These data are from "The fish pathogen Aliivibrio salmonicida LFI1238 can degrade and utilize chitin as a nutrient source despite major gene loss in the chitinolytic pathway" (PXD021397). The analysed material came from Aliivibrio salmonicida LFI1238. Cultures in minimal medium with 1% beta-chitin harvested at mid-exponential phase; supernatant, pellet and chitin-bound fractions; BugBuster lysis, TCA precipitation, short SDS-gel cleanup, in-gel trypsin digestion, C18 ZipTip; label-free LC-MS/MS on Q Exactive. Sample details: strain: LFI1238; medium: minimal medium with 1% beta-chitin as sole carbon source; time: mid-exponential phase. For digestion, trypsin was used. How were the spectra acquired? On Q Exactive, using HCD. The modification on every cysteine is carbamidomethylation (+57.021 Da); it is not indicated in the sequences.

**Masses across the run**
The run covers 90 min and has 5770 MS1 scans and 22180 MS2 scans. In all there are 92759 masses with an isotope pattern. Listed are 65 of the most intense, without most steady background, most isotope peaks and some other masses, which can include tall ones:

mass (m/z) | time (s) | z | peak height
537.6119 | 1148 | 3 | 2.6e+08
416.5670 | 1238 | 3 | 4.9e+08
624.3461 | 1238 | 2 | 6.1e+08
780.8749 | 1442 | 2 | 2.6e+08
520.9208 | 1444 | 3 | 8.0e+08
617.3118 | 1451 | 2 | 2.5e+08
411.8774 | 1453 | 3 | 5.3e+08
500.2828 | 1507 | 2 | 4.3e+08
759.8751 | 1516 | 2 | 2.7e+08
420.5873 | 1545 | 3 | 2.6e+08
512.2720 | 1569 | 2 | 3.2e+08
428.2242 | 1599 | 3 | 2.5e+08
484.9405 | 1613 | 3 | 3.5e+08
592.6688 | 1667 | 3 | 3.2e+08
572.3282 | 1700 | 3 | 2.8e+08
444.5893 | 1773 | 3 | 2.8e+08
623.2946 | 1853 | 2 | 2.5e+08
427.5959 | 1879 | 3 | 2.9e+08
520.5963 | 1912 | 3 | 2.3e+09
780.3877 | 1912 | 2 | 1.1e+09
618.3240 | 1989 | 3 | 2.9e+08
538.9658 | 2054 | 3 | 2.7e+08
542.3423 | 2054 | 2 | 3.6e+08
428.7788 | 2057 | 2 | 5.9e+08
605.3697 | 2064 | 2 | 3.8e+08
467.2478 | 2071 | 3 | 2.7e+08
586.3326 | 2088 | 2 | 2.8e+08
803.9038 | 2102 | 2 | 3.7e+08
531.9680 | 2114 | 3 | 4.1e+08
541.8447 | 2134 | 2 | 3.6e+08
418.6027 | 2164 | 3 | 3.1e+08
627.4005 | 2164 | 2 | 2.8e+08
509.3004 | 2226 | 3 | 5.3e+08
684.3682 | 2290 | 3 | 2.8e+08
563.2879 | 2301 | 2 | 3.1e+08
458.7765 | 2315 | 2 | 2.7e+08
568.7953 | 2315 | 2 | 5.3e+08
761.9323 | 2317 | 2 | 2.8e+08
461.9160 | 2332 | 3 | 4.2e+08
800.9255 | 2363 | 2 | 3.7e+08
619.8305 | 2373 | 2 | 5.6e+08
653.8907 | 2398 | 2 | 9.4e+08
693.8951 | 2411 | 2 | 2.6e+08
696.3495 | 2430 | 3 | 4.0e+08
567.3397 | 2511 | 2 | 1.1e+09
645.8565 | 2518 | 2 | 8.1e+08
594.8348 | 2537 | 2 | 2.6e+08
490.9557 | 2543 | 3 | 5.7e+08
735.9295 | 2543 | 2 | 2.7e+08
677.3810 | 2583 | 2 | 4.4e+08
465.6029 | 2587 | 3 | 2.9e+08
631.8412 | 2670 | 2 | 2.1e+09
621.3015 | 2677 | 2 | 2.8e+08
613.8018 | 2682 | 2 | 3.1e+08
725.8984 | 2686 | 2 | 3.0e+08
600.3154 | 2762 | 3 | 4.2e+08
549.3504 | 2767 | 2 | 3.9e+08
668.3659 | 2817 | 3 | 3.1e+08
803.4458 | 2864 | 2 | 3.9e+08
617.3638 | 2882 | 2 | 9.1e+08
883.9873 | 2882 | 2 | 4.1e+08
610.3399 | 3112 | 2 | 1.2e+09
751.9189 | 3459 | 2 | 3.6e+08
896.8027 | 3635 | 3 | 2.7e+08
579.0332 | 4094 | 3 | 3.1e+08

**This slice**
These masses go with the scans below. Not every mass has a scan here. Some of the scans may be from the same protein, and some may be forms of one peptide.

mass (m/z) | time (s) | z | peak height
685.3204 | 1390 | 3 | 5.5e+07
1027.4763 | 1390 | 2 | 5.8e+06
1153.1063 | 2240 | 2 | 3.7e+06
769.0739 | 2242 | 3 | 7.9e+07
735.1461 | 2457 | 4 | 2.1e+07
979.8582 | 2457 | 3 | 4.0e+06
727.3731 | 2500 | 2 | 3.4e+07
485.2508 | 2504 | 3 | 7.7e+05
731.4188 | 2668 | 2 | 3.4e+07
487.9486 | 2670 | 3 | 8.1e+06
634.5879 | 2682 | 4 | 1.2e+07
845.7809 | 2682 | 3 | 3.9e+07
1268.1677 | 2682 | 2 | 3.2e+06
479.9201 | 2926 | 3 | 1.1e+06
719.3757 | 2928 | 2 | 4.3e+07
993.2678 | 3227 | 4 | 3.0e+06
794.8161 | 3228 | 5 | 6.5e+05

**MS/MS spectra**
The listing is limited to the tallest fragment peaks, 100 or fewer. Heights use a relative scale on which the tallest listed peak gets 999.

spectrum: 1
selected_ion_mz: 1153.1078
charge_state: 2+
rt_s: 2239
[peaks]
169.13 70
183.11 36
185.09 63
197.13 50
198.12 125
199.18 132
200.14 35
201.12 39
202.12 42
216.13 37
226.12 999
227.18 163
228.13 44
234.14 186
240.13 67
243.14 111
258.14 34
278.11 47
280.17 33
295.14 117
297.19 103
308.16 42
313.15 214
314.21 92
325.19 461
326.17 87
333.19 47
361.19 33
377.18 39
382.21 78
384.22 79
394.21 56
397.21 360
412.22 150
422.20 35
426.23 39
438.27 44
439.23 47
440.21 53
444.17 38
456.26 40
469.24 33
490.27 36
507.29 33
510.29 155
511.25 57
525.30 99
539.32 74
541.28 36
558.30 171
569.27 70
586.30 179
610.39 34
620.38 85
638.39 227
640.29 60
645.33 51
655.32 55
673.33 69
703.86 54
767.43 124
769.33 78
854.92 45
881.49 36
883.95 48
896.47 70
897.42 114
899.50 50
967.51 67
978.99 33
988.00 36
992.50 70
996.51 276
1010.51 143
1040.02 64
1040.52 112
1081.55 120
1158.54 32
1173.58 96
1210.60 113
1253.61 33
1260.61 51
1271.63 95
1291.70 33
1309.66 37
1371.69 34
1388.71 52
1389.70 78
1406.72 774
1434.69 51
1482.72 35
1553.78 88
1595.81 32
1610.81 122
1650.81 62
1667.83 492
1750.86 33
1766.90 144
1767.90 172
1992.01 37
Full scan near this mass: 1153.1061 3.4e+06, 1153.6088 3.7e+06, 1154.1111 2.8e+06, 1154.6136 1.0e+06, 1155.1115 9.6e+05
First choice: LLSPQVGGFPVENAEEKIYSK
Certainty: confident
Identified fragments: {"169.13": "int PV-CO", "183.11": "int LS-H2O", "185.09": "int SP", "197.13": "int PV", "198.12": "int PQ-CO", "199.18": "a2+", "200.14": "int QV-CO", "201.12": "int LS", "216.13": "y2-H2O+", "226.12": "int PQ", "227.18": "b2+", "228.13": "int QV", "234.14": "y2+", "240.13": "int EK-H2O", "258.14": "int EK", "295.14": "int SPQ-H2O", "308.16": "int PVE-H2O", "313.15": "int SPQ", "314.21": "b3+", "325.19": "int PQV", "326.17": "int PVE", "361.19": "int VGGF", "382.21": "int PQVG", "397.21": "y3+", "412.22": "int SPQV", "426.23": "int LSPQ", "439.23": "int PQVGG", "440.21": "int PVEN", "444.17": "int ENAE", "510.29": "y4+", "511.25": "int PVENA", "539.32": "b5+", "586.30": "int PQVGGF", "610.39": "a6+", "620.38": "b6-H2O+", "638.39": "b6+", "640.29": "int PVENAE", "703.86": "y12++", "767.43": "y6+", "881.49": "b9-H2O+", "883.95": "y16++", "896.47": "y7+", "899.50": "b9+", "967.51": "y8+", "988.00": "y18-NH3++", "996.51": "y18++", "1040.02": "y19++", "1040.52": "y19++ isotope", "1081.55": "y9+", "1210.60": "y10+", "1309.66": "y11+", "1388.71": "y12-H2O+", "1389.70": "y12-H2O+ isotope", "1406.72": "y12+", "1553.78": "y13+", "1610.81": "y14+", "1650.81": "b16-NH3+", "1667.83": "b16+", "1766.90": "y16+", "1767.90": "y16+ isotope", "1992.01": "y18+"}

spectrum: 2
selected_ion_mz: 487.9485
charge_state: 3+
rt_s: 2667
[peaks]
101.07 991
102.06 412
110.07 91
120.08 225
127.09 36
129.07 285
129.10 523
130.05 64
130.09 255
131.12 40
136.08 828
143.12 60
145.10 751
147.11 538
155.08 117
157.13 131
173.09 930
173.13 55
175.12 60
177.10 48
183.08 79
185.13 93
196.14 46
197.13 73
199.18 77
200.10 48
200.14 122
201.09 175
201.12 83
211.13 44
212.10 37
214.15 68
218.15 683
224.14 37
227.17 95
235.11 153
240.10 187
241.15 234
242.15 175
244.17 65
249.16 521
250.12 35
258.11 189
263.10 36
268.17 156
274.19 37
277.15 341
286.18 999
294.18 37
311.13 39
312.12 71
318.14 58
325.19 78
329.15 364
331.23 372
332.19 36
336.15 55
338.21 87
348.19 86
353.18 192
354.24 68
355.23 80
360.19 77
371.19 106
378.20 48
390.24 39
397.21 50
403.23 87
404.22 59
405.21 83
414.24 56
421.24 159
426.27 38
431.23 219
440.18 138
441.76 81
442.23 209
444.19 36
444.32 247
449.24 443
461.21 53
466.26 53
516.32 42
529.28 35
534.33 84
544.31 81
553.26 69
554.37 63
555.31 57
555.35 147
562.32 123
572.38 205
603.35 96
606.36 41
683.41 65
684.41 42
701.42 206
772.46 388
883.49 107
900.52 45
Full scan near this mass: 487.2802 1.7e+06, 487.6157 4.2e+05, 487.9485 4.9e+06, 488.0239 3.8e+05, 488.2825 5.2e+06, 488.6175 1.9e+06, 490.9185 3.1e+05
First choice: TAIYLQAEQLLAK
Certainty: confident
Identified fragments: {"101.07": "immonium Q", "102.06": "immonium E", "129.10": "y1-H2O+", "130.09": "y1-NH3+", "136.08": "immonium Y", "145.10": "a2+", "147.11": "y1+", "155.08": "b2-H2O+", "157.13": "int AI-CO", "173.09": "b2+", "183.08": "int AE-H2O", "185.13": "int AI", "199.18": "int LL-CO", "200.10": "int QA", "200.14": "y2-H2O+", "201.09": "int AE", "201.12": "y2-NH3+", "214.15": "int LQ-CO", "218.15": "y2+", "227.17": "int LL", "240.10": "int EQ-H2O", "242.15": "int LQ", "249.16": "int IY-CO", "258.11": "int EQ", "268.17": "b3-H2O+", "277.15": "int IY", "286.18": "b3+", "311.13": "int QAE-H2O", "329.15": "int QAE", "331.23": "y3+", "348.19": "int AIY", "353.18": "int EQL-H2O", "355.23": "int QLL", "371.19": "int EQL", "390.24": "int IYL", "405.21": "int YLQ", "421.24": "a4+", "426.27": "int QLLA", "431.23": "b4-H2O+", "441.76": "y8-H2O++", "442.23": "int LQAE", "444.32": "y4+", "449.24": "b4+", "534.33": "a5+", "544.31": "b5-H2O+", "555.35": "y5-NH3+", "562.32": "b5+", "572.38": "y5+", "683.41": "y6-H2O+", "701.42": "y6+", "772.46": "y7+", "883.49": "y8-NH3+", "900.52": "y8+"}

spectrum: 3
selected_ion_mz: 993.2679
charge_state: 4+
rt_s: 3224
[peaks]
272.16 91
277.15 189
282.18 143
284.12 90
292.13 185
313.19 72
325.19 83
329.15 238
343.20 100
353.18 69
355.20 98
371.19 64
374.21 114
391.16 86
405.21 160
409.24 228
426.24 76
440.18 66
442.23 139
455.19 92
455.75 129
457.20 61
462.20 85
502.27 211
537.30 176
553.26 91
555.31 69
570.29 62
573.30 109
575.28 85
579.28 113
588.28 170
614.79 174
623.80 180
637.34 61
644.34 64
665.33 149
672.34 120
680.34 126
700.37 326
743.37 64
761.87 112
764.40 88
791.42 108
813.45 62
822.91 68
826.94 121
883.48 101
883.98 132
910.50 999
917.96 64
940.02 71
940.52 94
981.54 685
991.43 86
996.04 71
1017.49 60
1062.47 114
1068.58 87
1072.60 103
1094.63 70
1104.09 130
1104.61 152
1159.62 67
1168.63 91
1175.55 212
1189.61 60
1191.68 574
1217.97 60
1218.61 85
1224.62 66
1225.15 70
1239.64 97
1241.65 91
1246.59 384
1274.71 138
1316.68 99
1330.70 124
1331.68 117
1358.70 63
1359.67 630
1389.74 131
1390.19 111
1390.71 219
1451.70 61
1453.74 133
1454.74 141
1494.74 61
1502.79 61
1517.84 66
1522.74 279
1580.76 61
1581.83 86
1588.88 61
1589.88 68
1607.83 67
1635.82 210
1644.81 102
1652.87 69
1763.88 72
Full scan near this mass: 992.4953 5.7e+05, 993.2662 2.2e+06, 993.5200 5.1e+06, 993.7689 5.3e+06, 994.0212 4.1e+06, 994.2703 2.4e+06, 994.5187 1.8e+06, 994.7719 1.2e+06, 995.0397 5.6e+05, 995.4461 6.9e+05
First choice: ALASTSEEERTAIYLQAEQLLAKDM(ox)PIAPIYQYVK
Certainty: confident
Identified fragments: {"272.16": "int LAS", "277.15": "int IY", "282.18": "int PIA", "292.13": "int YQ", "313.19": "int LQA", "325.19": "b4-H2O+", "329.15": "int QAE", "343.20": "b4+", "353.18": "int EQL-H2O", "371.19": "int EQL", "374.21": "int PIY", "391.16": "int KDM(ox)", "405.21": "int YLQ", "409.24": "y3+", "426.24": "b5-H2O+", "442.23": "int LQAE", "455.19": "int YQY", "455.75": "y7++", "457.20": "int QAEQ", "462.20": "int AKDM(ox)", "502.27": "int PIYQ", "537.30": "y4+", "579.28": "b11-H2O++", "588.28": "b11++", "614.79": "b12-H2O++", "623.80": "b12++", "665.33": "int PIYQY", "680.34": "b13++", "700.37": "y5+", "761.87": "b14++", "764.40": "int PIYQYV", "791.42": "y13++", "813.45": "y6+", "826.94": "y14++", "883.48": "y15++", "883.98": "y15++ isotope", "910.50": "y7+", "917.96": "b17++", "940.02": "y16++", "940.52": "y16++ isotope", "981.54": "y8+", "1068.58": "y18++", "1104.09": "y19++", "1175.55": "b11+", "1191.68": "y10+", "1246.59": "b12+", "1274.71": "y11-CH4SO+", "1316.68": "b24++", "1331.68": "a13+", "1359.67": "b13+", "1389.74": "y24-NH3++", "1390.19": "b25++", "1453.74": "y12+", "1454.74": "y12+ isotope", "1494.74": "a14+", "1517.84": "y13-CH4SO+", "1522.74": "b14+", "1581.83": "y13+", "1588.88": "y14-CH4SO+", "1589.88": "y14-CH4SO+ isotope", "1607.83": "a15+", "1635.82": "b15+", "1652.87": "y14+", "1763.88": "b16+"}

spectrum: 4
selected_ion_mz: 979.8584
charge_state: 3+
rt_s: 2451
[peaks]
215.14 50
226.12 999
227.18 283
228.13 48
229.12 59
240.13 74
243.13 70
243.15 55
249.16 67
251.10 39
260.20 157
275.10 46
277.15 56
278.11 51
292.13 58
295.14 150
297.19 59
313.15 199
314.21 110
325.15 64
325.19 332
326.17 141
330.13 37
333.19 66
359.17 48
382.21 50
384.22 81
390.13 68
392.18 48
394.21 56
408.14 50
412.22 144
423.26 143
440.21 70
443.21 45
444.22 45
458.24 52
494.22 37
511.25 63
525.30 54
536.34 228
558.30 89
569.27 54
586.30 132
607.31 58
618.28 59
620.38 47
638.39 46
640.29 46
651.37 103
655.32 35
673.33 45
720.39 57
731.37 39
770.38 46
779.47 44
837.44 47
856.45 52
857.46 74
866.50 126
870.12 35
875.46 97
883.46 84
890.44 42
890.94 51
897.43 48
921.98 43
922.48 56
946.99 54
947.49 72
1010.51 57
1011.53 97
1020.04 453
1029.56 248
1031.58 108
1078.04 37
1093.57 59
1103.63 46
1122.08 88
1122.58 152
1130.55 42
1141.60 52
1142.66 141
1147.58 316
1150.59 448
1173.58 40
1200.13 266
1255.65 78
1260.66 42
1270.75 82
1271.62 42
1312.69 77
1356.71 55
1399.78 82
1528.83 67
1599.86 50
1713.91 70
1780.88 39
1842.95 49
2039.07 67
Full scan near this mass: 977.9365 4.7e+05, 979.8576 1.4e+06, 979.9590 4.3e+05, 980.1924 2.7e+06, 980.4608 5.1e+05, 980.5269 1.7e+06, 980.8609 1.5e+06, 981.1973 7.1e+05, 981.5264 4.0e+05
Compared with scan 1, the neutral mass is about 632.35 Da heavier. Shared peaks include that scan's b2+, b3+ and b6+. Shifted by that mass: that scan's y2+ to 866.50 (y7+ here), y3+ to 1029.56 (y8+ here), y6+ to 1399.78 (y11+ here), y7+ to 1528.83 (y12+ here), y8+ to 1599.86 (y13+ here).
First choice: LLSPQVGGFPVENAEEKIYSKDLYIK
Certainty: confident
Identified fragments: {"227.18": "b2+", "260.20": "y2+", "295.14": "int SPQ-H2O", "313.15": "int SPQ", "314.21": "b3+", "325.19": "int PQV", "326.17": "int PVE", "330.13": "int AEE", "359.17": "int GGFP", "382.21": "int PQVG", "392.18": "int DLY", "412.22": "int SPQV", "423.26": "y3+", "440.21": "int PVEN", "494.22": "int YSKD", "511.25": "int PVENA", "536.34": "y4+", "586.30": "int PQVGGF", "620.38": "b6-H2O+", "638.39": "b6+", "640.29": "int PVENAE", "651.37": "y5+", "779.47": "y6+", "857.46": "y14++", "866.50": "y7+", "875.46": "y23+++", "921.98": "y15++", "922.48": "y15++ isotope", "1011.53": "y17-NH3++", "1020.04": "y17++", "1029.56": "y8+", "1093.57": "y18++", "1122.08": "y19++", "1122.58": "y19++ isotope", "1141.60": "y20-H2O++", "1150.59": "y20++", "1200.13": "y21++", "1255.65": "y22-NH3++", "1270.75": "y10+", "1312.69": "y23++", "1399.78": "y11+", "1528.83": "y12+", "1599.86": "y13+", "1713.91": "y14+", "1842.95": "y15+", "2039.07": "y17+"}

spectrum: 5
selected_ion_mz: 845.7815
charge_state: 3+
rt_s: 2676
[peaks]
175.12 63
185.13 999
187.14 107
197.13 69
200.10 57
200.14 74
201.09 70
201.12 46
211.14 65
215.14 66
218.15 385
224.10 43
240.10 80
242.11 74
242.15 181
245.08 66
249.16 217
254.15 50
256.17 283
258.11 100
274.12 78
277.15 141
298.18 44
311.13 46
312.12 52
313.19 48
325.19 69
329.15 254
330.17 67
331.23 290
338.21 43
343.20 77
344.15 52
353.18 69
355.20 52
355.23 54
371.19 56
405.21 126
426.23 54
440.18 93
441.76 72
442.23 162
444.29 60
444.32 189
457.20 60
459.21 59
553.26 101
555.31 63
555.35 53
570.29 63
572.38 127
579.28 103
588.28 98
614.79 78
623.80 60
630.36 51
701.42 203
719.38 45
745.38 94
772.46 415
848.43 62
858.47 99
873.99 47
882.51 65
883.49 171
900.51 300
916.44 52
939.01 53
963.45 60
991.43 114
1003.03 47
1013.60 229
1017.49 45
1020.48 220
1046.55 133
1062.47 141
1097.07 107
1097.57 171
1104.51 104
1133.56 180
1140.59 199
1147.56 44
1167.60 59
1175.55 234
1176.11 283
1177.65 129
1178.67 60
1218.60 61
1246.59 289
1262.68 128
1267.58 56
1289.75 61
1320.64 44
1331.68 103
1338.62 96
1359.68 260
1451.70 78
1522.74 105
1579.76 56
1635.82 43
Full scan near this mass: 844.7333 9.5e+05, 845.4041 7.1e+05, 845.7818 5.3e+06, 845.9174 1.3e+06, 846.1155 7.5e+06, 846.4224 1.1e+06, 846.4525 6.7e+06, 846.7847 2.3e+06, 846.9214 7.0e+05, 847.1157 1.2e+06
Compared with scan 2, this peptide measures about 1073.50 Da heavier. The peaks in common include scan 2's y2+, y3+, y4+, y5+, y6+, y7+ and y8+. Shifted by that mass: that scan's b2+ to 1246.59 (b12+ here), b3+ to 1359.68 (b13+ here), b4+ to 1522.74 (b14+ here), b5+ to 1635.82 (b15+ here).
First choice: ALASTSEEERTAIYLQAEQLLAK
Certainty: confident
Identified fragments: {"185.13": "b2+", "200.10": "int QA", "200.14": "y2-H2O+", "201.09": "int AE", "201.12": "y2-NH3+", "218.15": "y2+", "240.10": "int EQ-H2O", "242.15": "int LQ", "249.16": "int IY-CO", "256.17": "b3+", "258.11": "int EQ", "277.15": "int IY", "311.13": "int QAE-H2O", "313.19": "int LQA", "325.19": "b4-H2O+", "329.15": "int QAE", "331.23": "y3+", "343.20": "b4+", "353.18": "int EQL-H2O", "355.23": "int QLL", "371.19": "int EQL", "405.21": "int YLQ", "426.23": "b5-H2O+", "441.76": "y8-H2O++", "442.23": "int LQAE", "444.32": "y4+", "457.20": "int QAEQ", "555.35": "y5-NH3+", "572.38": "y5+", "579.28": "b11-H2O++", "588.28": "b11++", "614.79": "b12-H2O++", "623.80": "b12++", "701.42": "y6+", "772.46": "y7+", "873.99": "y15++", "882.51": "y8-H2O+", "883.49": "y8-NH3+", "900.51": "y8+", "1003.03": "y17++", "1013.60": "y9+", "1046.55": "y18++", "1097.07": "y19++", "1097.57": "y19++ isotope", "1140.59": "y20++", "1147.56": "a11+", "1167.60": "y21-NH3++", "1175.55": "b11+", "1176.11": "y21++", "1218.60": "a12+", "1246.59": "b12+", "1289.75": "y11+", "1331.68": "a13+", "1359.68": "b13+", "1522.74": "b14+", "1635.82": "b15+"}

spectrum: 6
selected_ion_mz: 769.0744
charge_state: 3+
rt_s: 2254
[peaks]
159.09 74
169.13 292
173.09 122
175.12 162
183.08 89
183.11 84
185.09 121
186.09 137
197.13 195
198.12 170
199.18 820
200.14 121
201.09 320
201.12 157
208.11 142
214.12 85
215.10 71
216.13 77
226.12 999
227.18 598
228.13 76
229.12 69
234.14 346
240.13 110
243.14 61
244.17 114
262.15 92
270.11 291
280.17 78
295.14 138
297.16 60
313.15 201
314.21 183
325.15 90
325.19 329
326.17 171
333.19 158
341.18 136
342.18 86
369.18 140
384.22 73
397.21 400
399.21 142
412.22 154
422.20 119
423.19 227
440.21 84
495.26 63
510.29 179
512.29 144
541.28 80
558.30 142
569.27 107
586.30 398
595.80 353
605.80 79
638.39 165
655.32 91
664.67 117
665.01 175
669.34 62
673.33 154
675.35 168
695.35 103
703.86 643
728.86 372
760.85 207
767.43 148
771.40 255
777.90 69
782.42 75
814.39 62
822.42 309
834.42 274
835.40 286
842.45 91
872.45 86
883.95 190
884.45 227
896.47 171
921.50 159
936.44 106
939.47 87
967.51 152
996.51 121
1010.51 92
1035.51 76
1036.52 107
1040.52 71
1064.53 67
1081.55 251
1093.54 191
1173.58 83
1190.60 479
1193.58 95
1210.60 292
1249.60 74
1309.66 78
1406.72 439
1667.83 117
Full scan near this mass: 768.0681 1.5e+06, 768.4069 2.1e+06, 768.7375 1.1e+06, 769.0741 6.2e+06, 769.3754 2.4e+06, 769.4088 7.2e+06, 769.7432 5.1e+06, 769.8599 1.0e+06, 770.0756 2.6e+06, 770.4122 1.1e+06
Same neutral mass as scan 1, in a different charge state and at about the same time. The peaks in common include that scan's y8+, y9+, y10+, y11+, y12+, y12++, y16++ and y18++.
First choice: LLSPQVGGFPVENAEEKIYSK
Certainty: confident
Identified fragments: {"199.18": "a2+", "214.12": "int VGG", "216.13": "y2-H2O+", "227.18": "b2+", "234.14": "y2+", "295.14": "int SPQ-H2O", "313.15": "int SPQ", "314.21": "b3+", "325.19": "int PQV", "326.17": "int PVE", "342.18": "int QVGG", "397.21": "y3+", "412.22": "int SPQV", "440.21": "int PVEN", "510.29": "y4+", "541.28": "y9++", "586.30": "int PQVGGF", "605.80": "y10++", "638.39": "b6+", "664.67": "y18+++", "665.01": "y18+++ isotope", "695.35": "y12-NH3++", "703.86": "y12++", "767.43": "y6+", "834.42": "y15++", "883.95": "y16++", "884.45": "y16++ isotope", "896.47": "y7+", "939.47": "y17-NH3++", "967.51": "y8+", "996.51": "y18++", "1064.53": "y9-NH3+", "1081.55": "y9+", "1193.58": "y10-NH3+", "1210.60": "y10+", "1309.66": "y11+", "1406.72": "y12+", "1667.83": "b16+"}

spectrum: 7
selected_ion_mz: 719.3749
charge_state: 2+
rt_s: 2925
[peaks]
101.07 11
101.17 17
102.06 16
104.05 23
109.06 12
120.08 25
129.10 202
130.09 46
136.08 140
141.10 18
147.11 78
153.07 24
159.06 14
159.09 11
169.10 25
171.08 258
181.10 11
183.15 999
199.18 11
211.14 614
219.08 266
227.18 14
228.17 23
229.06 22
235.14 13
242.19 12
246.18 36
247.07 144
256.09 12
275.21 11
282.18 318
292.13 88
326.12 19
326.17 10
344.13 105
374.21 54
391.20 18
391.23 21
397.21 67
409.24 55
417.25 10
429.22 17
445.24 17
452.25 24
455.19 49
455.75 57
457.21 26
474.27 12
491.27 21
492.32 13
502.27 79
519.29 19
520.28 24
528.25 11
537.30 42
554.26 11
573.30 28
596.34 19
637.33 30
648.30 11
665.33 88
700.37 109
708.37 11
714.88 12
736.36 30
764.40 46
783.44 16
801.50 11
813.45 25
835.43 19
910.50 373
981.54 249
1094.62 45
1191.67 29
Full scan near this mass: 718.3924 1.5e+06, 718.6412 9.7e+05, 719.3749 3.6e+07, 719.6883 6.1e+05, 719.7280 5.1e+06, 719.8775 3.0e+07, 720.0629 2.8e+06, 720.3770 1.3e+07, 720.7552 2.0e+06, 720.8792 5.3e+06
Relative to scan 3, this peptide measures about 2532.31 Da lighter. Recurring here: scan 3's y3+, y4+, y5+, y6+, y7+, y7++, y8+ and y10+.
First choice: DMPIAPIYQYVK
Certainty: confident
Identified fragments: {"101.07": "immonium Q", "104.05": "immonium M", "129.10": "y1-H2O+", "130.09": "y1-NH3+", "136.08": "immonium Y", "147.11": "y1+", "219.08": "a2+", "228.17": "y2-H2O+", "229.06": "b2-H2O+", "246.18": "y2+", "247.07": "b2+", "282.18": "int PIA", "326.12": "b3-H2O+", "344.13": "b3+", "374.21": "int PIY", "391.20": "int QYV", "391.23": "y3-H2O+", "409.24": "y3+", "429.22": "a4+", "445.24": "int APIY", "455.19": "int YQY", "455.75": "y7++", "457.21": "b4+", "491.27": "y8++", "492.32": "int PIAPI", "502.27": "int PIYQ", "519.29": "y4-H2O+", "520.28": "y4-NH3+", "528.25": "b5+", "537.30": "y4+", "554.26": "int YQYV", "596.34": "y10++", "665.33": "int PIYQY", "700.37": "y5+", "764.40": "int PIYQYV", "813.45": "y6+", "910.50": "y7+", "981.54": "y8+", "1094.62": "y9+", "1191.67": "y10+"}

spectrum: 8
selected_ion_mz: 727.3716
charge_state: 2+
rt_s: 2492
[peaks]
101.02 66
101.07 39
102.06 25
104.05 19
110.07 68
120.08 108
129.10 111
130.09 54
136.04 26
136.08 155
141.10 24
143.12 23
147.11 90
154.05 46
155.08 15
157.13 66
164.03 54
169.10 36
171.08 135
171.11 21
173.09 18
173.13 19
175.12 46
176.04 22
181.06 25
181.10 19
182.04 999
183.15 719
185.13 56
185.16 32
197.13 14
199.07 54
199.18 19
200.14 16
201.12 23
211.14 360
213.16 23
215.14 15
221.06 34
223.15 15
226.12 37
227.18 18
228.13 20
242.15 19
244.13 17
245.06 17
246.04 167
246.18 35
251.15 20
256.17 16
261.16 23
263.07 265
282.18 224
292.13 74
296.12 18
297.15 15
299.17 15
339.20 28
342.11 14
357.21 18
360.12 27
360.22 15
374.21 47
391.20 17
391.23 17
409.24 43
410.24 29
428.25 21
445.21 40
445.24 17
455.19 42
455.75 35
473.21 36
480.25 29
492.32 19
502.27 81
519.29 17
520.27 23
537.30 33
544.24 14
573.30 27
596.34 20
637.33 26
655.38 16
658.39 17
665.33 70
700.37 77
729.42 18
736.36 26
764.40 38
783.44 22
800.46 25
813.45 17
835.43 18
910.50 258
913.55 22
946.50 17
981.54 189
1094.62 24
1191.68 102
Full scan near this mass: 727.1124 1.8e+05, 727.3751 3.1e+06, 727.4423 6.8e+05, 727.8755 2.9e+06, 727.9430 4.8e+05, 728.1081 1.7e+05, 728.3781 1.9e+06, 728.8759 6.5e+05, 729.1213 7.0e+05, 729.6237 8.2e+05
Relative to scan 7, the neutral mass is about 15.99 Da heavier. Shared peaks include scan 7's y5+, y6+, y7+, y7++, y8+, y9+, y10+ and y10++. Moved by the same mass: that scan's b2+ to 263.07, b3+ to 360.12, b4+ to 473.21, b5+ to 544.24.
First choice: DM(ox)PIAPIYQYVK
Certainty: confident
Identified fragments: {"101.07": "immonium Q", "104.05": "immonium M", "129.10": "y1-H2O+", "130.09": "y1-NH3+", "136.08": "immonium Y", "147.11": "y1+", "199.07": "b2-CH4SO+", "245.06": "b2-H2O+", "246.18": "y2+", "263.07": "b2+", "282.18": "int PIA", "296.12": "b3-CH4SO+", "342.11": "b3-H2O+", "360.12": "b3+", "374.21": "int PIY", "391.20": "int QYV", "391.23": "y3-H2O+", "409.24": "y3+", "445.21": "a4+", "445.24": "int APIY", "455.19": "b4-H2O+", "455.75": "y7++", "473.21": "b4+", "480.25": "b5-CH4SO+", "492.32": "int PIAPI", "502.27": "int PIYQ", "519.29": "y4-H2O+", "520.27": "y4-NH3+", "537.30": "y4+", "544.24": "b5+", "596.34": "y10++", "655.38": "int PIAPIY", "665.33": "int PIYQY", "700.37": "y5+", "764.40": "int PIYQYV", "813.45": "y6+", "910.50": "y7+", "981.54": "y8+", "1094.62": "y9+", "1191.68": "y10+"}

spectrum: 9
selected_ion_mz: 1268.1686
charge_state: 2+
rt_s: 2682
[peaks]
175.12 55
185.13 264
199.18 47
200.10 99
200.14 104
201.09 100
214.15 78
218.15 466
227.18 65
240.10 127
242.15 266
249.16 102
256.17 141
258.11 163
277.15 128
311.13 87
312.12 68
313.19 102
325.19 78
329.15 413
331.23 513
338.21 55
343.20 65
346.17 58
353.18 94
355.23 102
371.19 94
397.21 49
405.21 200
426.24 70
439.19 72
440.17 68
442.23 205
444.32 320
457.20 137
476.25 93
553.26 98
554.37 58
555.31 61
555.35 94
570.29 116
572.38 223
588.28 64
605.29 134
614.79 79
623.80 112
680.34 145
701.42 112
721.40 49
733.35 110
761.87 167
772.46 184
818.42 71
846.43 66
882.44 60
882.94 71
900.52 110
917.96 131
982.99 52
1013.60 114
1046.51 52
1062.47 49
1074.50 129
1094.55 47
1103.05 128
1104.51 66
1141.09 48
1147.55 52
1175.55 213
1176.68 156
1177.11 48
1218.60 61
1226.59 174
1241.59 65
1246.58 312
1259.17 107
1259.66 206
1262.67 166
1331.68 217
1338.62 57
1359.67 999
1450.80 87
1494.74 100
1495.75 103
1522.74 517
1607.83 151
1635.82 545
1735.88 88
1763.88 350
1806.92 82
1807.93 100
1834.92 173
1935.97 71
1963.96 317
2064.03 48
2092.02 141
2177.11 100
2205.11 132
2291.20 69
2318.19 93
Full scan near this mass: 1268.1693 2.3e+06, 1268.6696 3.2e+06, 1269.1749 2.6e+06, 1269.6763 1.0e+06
The same neutral mass as scan 5, in a different charge state and at about the same time. Recurring here: scan 5's y2+, y3+, y4+, y5+, y6+, y7+, y8+ and y9+.
First choice: ALASTSEEERTAIYLQAEQLLAK
Certainty: confident
Identified fragments: {"185.13": "b2+", "199.18": "int LL-CO", "200.10": "int QA", "200.14": "y2-H2O+", "201.09": "int AE", "214.15": "int LQ-CO", "218.15": "y2+", "227.18": "int LL", "240.10": "int EQ-H2O", "242.15": "int LQ", "249.16": "int IY-CO", "256.17": "b3+", "258.11": "int EQ", "277.15": "int IY", "311.13": "int QAE-H2O", "313.19": "int LQA", "325.19": "b4-H2O+", "329.15": "int QAE", "331.23": "y3+", "343.20": "b4+", "353.18": "int EQL-H2O", "355.23": "int QLL", "371.19": "int EQL", "405.21": "int YLQ", "426.24": "b5-H2O+", "442.23": "int LQAE", "444.32": "y4+", "457.20": "int QAEQ", "476.25": "int YLQA", "555.35": "y5-NH3+", "572.38": "y5+", "588.28": "b11++", "614.79": "b12-H2O++", "623.80": "b12++", "680.34": "b13++", "701.42": "y6+", "761.87": "b14++", "772.46": "y7+", "818.42": "b15++", "882.44": "b16++", "882.94": "b16++ isotope", "900.52": "y8+", "917.96": "b17++", "1013.60": "y9+", "1046.51": "b19++", "1074.50": "b10+", "1094.55": "b20-NH3++", "1103.05": "b20++", "1147.55": "a11+", "1175.55": "b11+", "1218.60": "a12+", "1246.58": "b12+", "1259.17": "p-H2O++", "1259.66": "p-NH3++", "1331.68": "a13+", "1359.67": "b13+", "1494.74": "a14+", "1495.75": "a14+ isotope", "1522.74": "b14+", "1607.83": "a15+", "1635.82": "b15+", "1735.88": "a16+", "1763.88": "b16+", "1806.92": "a17+", "1807.93": "a17+ isotope", "1834.92": "b17+", "1935.97": "a18+", "1963.96": "b18+", "2064.03": "a19+", "2092.02": "b19+", "2177.11": "a20+", "2205.11": "b20+", "2318.19": "b21+"}

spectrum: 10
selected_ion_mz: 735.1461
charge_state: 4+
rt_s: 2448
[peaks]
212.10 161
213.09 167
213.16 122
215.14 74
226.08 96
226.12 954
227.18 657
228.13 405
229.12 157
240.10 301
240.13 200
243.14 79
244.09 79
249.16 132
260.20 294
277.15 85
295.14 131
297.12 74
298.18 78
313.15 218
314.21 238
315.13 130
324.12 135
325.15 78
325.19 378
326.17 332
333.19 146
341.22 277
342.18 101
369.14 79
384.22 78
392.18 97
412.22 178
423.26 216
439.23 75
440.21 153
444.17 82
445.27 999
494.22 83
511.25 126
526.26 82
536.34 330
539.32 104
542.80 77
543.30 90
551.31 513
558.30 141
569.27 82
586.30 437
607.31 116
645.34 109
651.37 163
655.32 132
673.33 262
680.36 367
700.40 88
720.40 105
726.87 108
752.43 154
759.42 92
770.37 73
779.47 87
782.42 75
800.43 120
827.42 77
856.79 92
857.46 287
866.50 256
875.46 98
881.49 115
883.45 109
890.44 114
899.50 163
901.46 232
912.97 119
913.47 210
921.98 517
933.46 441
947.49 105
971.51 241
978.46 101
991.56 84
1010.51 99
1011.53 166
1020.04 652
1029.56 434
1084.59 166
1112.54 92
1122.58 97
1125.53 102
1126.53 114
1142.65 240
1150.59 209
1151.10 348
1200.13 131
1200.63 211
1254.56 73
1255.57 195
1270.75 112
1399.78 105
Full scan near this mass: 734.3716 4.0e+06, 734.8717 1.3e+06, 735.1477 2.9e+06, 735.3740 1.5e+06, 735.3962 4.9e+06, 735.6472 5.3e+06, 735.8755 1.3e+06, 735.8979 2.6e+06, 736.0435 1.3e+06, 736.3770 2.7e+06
The same neutral mass as scan 4, in a different charge state and at about the same time. Shared peaks include scan 4's y10+, y11+, y14++, y15++, y17++, y20++, y21++ and y23+++.
First choice: LLSPQVGGFPVENAEEKIYSKDLYIK
Certainty: confident
Identified fragments: {"227.18": "b2+", "260.20": "y2+", "295.14": "int SPQ-H2O", "297.12": "int ENA-H2O", "298.18": "int LSP", "313.15": "int SPQ", "314.21": "b3+", "315.13": "int ENA", "325.19": "int PQV", "326.17": "int PVE", "342.18": "int QVGG", "392.18": "int DLY", "412.22": "int SPQV", "423.26": "y3+", "439.23": "int PQVGG", "440.21": "int PVEN", "444.17": "int ENAE", "494.22": "int YSKD", "511.25": "int PVENA", "536.34": "y4+", "539.32": "b5+", "586.30": "int PQVGGF", "651.37": "y5+", "680.36": "y17+++", "700.40": "y11++", "752.43": "b8+", "779.47": "y6+", "800.43": "y13++", "857.46": "y14++", "866.50": "y7+", "875.46": "y23+++", "881.49": "b9-H2O+", "899.50": "b9+", "912.97": "y15-H2O++", "913.47": "y15-NH3++", "921.98": "y15++", "971.51": "y16++", "1020.04": "y17++", "1029.56": "y8+", "1142.65": "y9+", "1150.59": "y20++", "1151.10": "y20++ isotope", "1200.13": "y21++", "1200.63": "y21++ isotope", "1270.75": "y10+", "1399.78": "y11+"}

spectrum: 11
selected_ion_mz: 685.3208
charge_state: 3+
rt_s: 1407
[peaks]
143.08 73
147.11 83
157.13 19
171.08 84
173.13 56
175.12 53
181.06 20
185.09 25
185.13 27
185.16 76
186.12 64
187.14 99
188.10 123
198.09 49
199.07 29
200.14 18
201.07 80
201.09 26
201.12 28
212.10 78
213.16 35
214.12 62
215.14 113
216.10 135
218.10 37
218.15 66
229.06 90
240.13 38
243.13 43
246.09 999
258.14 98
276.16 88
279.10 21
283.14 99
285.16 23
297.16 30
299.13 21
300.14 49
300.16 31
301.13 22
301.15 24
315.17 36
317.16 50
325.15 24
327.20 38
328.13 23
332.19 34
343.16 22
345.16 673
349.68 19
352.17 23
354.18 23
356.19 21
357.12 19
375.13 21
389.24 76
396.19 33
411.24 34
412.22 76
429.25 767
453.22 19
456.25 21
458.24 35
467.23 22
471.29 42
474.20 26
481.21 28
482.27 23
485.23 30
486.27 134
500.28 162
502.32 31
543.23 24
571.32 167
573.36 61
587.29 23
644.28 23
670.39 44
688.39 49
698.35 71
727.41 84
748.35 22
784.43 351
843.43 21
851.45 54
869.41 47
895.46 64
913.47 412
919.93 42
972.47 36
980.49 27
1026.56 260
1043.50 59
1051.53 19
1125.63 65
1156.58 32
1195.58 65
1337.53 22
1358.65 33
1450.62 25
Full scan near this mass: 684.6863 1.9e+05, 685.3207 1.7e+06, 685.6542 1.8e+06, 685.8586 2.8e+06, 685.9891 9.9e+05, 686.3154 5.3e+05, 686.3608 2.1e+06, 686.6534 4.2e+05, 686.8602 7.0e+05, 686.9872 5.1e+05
First choice: NTTGGQHYGSAEYDALIEK
Certainty: fairly confident
Identified fragments: {"147.11": "y1+", "188.10": "a2+", "198.09": "b2-H2O+", "199.07": "b2-NH3+", "216.10": "b2+", "258.14": "y2-H2O+", "276.16": "y2+", "299.13": "b3-H2O+", "389.24": "y3+", "502.32": "y4+", "573.36": "y5+", "688.39": "y6+", "748.35": "y13++", "851.45": "y7+", "869.41": "y16++", "919.93": "y17++", "980.49": "y8+", "1051.53": "y9+", "1195.58": "y11+", "1358.65": "y12+"}

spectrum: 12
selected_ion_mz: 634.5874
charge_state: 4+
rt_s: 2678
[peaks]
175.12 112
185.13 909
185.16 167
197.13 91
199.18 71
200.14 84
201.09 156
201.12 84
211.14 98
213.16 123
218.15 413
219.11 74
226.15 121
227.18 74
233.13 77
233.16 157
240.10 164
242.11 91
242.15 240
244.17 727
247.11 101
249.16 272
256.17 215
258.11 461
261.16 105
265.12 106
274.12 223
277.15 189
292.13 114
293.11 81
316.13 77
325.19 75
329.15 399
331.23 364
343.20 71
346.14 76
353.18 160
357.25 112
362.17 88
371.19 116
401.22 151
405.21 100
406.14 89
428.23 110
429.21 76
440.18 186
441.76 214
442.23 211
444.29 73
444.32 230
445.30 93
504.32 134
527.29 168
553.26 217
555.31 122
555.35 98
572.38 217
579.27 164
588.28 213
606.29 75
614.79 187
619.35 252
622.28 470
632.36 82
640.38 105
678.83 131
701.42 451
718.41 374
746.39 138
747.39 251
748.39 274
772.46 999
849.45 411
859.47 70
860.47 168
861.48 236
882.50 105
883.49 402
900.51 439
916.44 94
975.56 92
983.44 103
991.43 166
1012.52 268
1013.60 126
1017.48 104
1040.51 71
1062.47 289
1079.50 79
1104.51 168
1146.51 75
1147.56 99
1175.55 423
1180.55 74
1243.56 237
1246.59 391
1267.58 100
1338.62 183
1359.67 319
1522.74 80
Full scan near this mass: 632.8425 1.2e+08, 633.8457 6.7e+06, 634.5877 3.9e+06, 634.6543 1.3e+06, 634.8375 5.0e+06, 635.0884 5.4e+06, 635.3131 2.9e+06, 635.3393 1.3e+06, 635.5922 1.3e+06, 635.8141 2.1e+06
The same neutral mass as scan 9, in a different charge state and at about the same time. The peaks in common include that scan's y2+, y3+, y4+, y5+, y6+, y7+, y8+ and y9+.
First choice: ALASTSEEERTAIYLQAEQLLAK
Certainty: confident
Identified fragments: {"185.13": "b2+", "200.14": "y2-H2O+", "201.12": "y2-NH3+", "218.15": "y2+", "256.17": "b3+", "325.19": "b4-H2O+", "329.15": "int QAE", "331.23": "y3+", "343.20": "b4+", "353.18": "int EQL-H2O", "371.19": "int EQL", "405.21": "int YLQ", "441.76": "y8-H2O++", "442.23": "int LQAE", "444.32": "y4+", "555.35": "y5-NH3+", "572.38": "y5+", "579.27": "b11-H2O++", "588.28": "b11++", "614.79": "b12-H2O++", "701.42": "y6+", "772.46": "y7+", "882.50": "y8-H2O+", "883.49": "y8-NH3+", "900.51": "y8+", "1013.60": "y9+", "1147.56": "a11+", "1175.55": "b11+", "1246.59": "b12+", "1359.67": "b13+", "1522.74": "b14+"}
Further peaks fit a co-eluting peptide: GAEYMVDFLPK [z=2] - y2+ 244.17, b3+ 258.11, y3+ 357.25, y4+ 504.32, y5+ 619.35, y6+ 718.41, y7+ 849.45, y8+ 1012.52

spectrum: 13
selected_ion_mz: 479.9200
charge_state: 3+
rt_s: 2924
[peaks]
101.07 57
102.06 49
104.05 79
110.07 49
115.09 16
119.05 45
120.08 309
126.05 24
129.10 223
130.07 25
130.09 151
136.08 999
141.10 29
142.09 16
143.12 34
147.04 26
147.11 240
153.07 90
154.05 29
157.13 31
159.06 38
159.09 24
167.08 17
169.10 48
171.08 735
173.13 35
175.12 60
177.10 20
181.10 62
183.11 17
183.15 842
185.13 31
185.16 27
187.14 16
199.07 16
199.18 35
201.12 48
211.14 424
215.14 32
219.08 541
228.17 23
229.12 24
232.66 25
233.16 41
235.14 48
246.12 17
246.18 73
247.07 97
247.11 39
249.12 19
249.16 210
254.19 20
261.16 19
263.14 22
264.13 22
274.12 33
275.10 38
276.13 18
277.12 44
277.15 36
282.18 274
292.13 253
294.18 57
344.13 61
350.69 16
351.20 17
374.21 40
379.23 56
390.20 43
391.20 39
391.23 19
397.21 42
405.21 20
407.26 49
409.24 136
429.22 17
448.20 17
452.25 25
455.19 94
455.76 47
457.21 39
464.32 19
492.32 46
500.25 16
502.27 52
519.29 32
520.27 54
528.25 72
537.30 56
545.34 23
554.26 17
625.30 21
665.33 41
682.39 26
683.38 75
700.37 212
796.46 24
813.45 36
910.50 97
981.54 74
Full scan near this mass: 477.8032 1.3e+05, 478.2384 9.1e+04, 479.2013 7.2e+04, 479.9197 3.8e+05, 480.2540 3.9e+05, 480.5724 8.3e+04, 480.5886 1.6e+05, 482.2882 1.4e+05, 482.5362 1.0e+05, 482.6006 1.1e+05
Same neutral mass as scan 7, at another charge and at about the same time. Recurring here: scan 7's y2+, y3+, y4+, y5+, y6+, y7+, y7++ and y8+.
First choice: DMPIAPIYQYVK
Certainty: confident
Identified fragments: {"101.07": "immonium Q", "104.05": "immonium M", "129.10": "y1-H2O+", "130.09": "y1-NH3+", "136.08": "immonium Y", "147.11": "y1+", "219.08": "a2+", "228.17": "y2-H2O+", "246.18": "y2+", "247.07": "b2+", "282.18": "int PIA", "344.13": "b3+", "350.69": "y5++", "374.21": "int PIY", "379.23": "int PIAP", "391.20": "int QYV", "391.23": "y3-H2O+", "405.21": "int IYQ", "409.24": "y3+", "429.22": "a4+", "455.19": "int YQY", "455.76": "y7++", "457.21": "b4+", "492.32": "int PIAPI", "500.25": "a5+", "502.27": "int PIYQ", "519.29": "y4-H2O+", "520.27": "y4-NH3+", "528.25": "b5+", "537.30": "y4+", "554.26": "int YQYV", "625.30": "b6+", "665.33": "int PIYQY", "700.37": "y5+", "813.45": "y6+", "910.50": "y7+", "981.54": "y8+"}

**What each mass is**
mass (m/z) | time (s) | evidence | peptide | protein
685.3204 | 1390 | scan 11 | NTTGGQHYGSAEYDALIEK | oppA
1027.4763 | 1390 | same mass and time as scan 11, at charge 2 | NTTGGQHYGSAEYDALIEK | oppA
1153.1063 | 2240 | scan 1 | LLSPQVGGFPVENAEEKIYSK | oppA
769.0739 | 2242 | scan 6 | LLSPQVGGFPVENAEEKIYSK | oppA
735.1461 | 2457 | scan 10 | LLSPQVGGFPVENAEEKIYSKDLYIK | oppA
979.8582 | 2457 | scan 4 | LLSPQVGGFPVENAEEKIYSKDLYIK | oppA
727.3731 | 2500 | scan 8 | DM(ox)PIAPIYQYVK | oppA
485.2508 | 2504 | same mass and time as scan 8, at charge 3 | DM(ox)PIAPIYQYVK | oppA
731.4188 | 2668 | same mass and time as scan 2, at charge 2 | TAIYLQAEQLLAK | oppA
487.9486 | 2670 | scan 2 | TAIYLQAEQLLAK | oppA
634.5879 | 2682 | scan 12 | ALASTSEEERTAIYLQAEQLLAK | oppA
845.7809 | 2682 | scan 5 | ALASTSEEERTAIYLQAEQLLAK | oppA
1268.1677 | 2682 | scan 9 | ALASTSEEERTAIYLQAEQLLAK | oppA
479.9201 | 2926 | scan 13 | DMPIAPIYQYVK | oppA
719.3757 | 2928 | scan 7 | DMPIAPIYQYVK | oppA
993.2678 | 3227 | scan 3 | ALASTSEEERTAIYLQAEQLLAKDM(ox)PIAPIYQYVK | oppA
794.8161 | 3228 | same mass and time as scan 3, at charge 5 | ALASTSEEERTAIYLQAEQLLAKDM(ox)PIAPIYQYVK | oppA

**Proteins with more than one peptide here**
- Scans 1, 2, 3, 4, 5, 6, 7, 8, 9, 10, 11, 12 and 13: 7 peptides of Oligopeptide transport system permease protein B (oppA, B6EH49). These scans cover residues 471-524 and 527-552 of its 554 residues.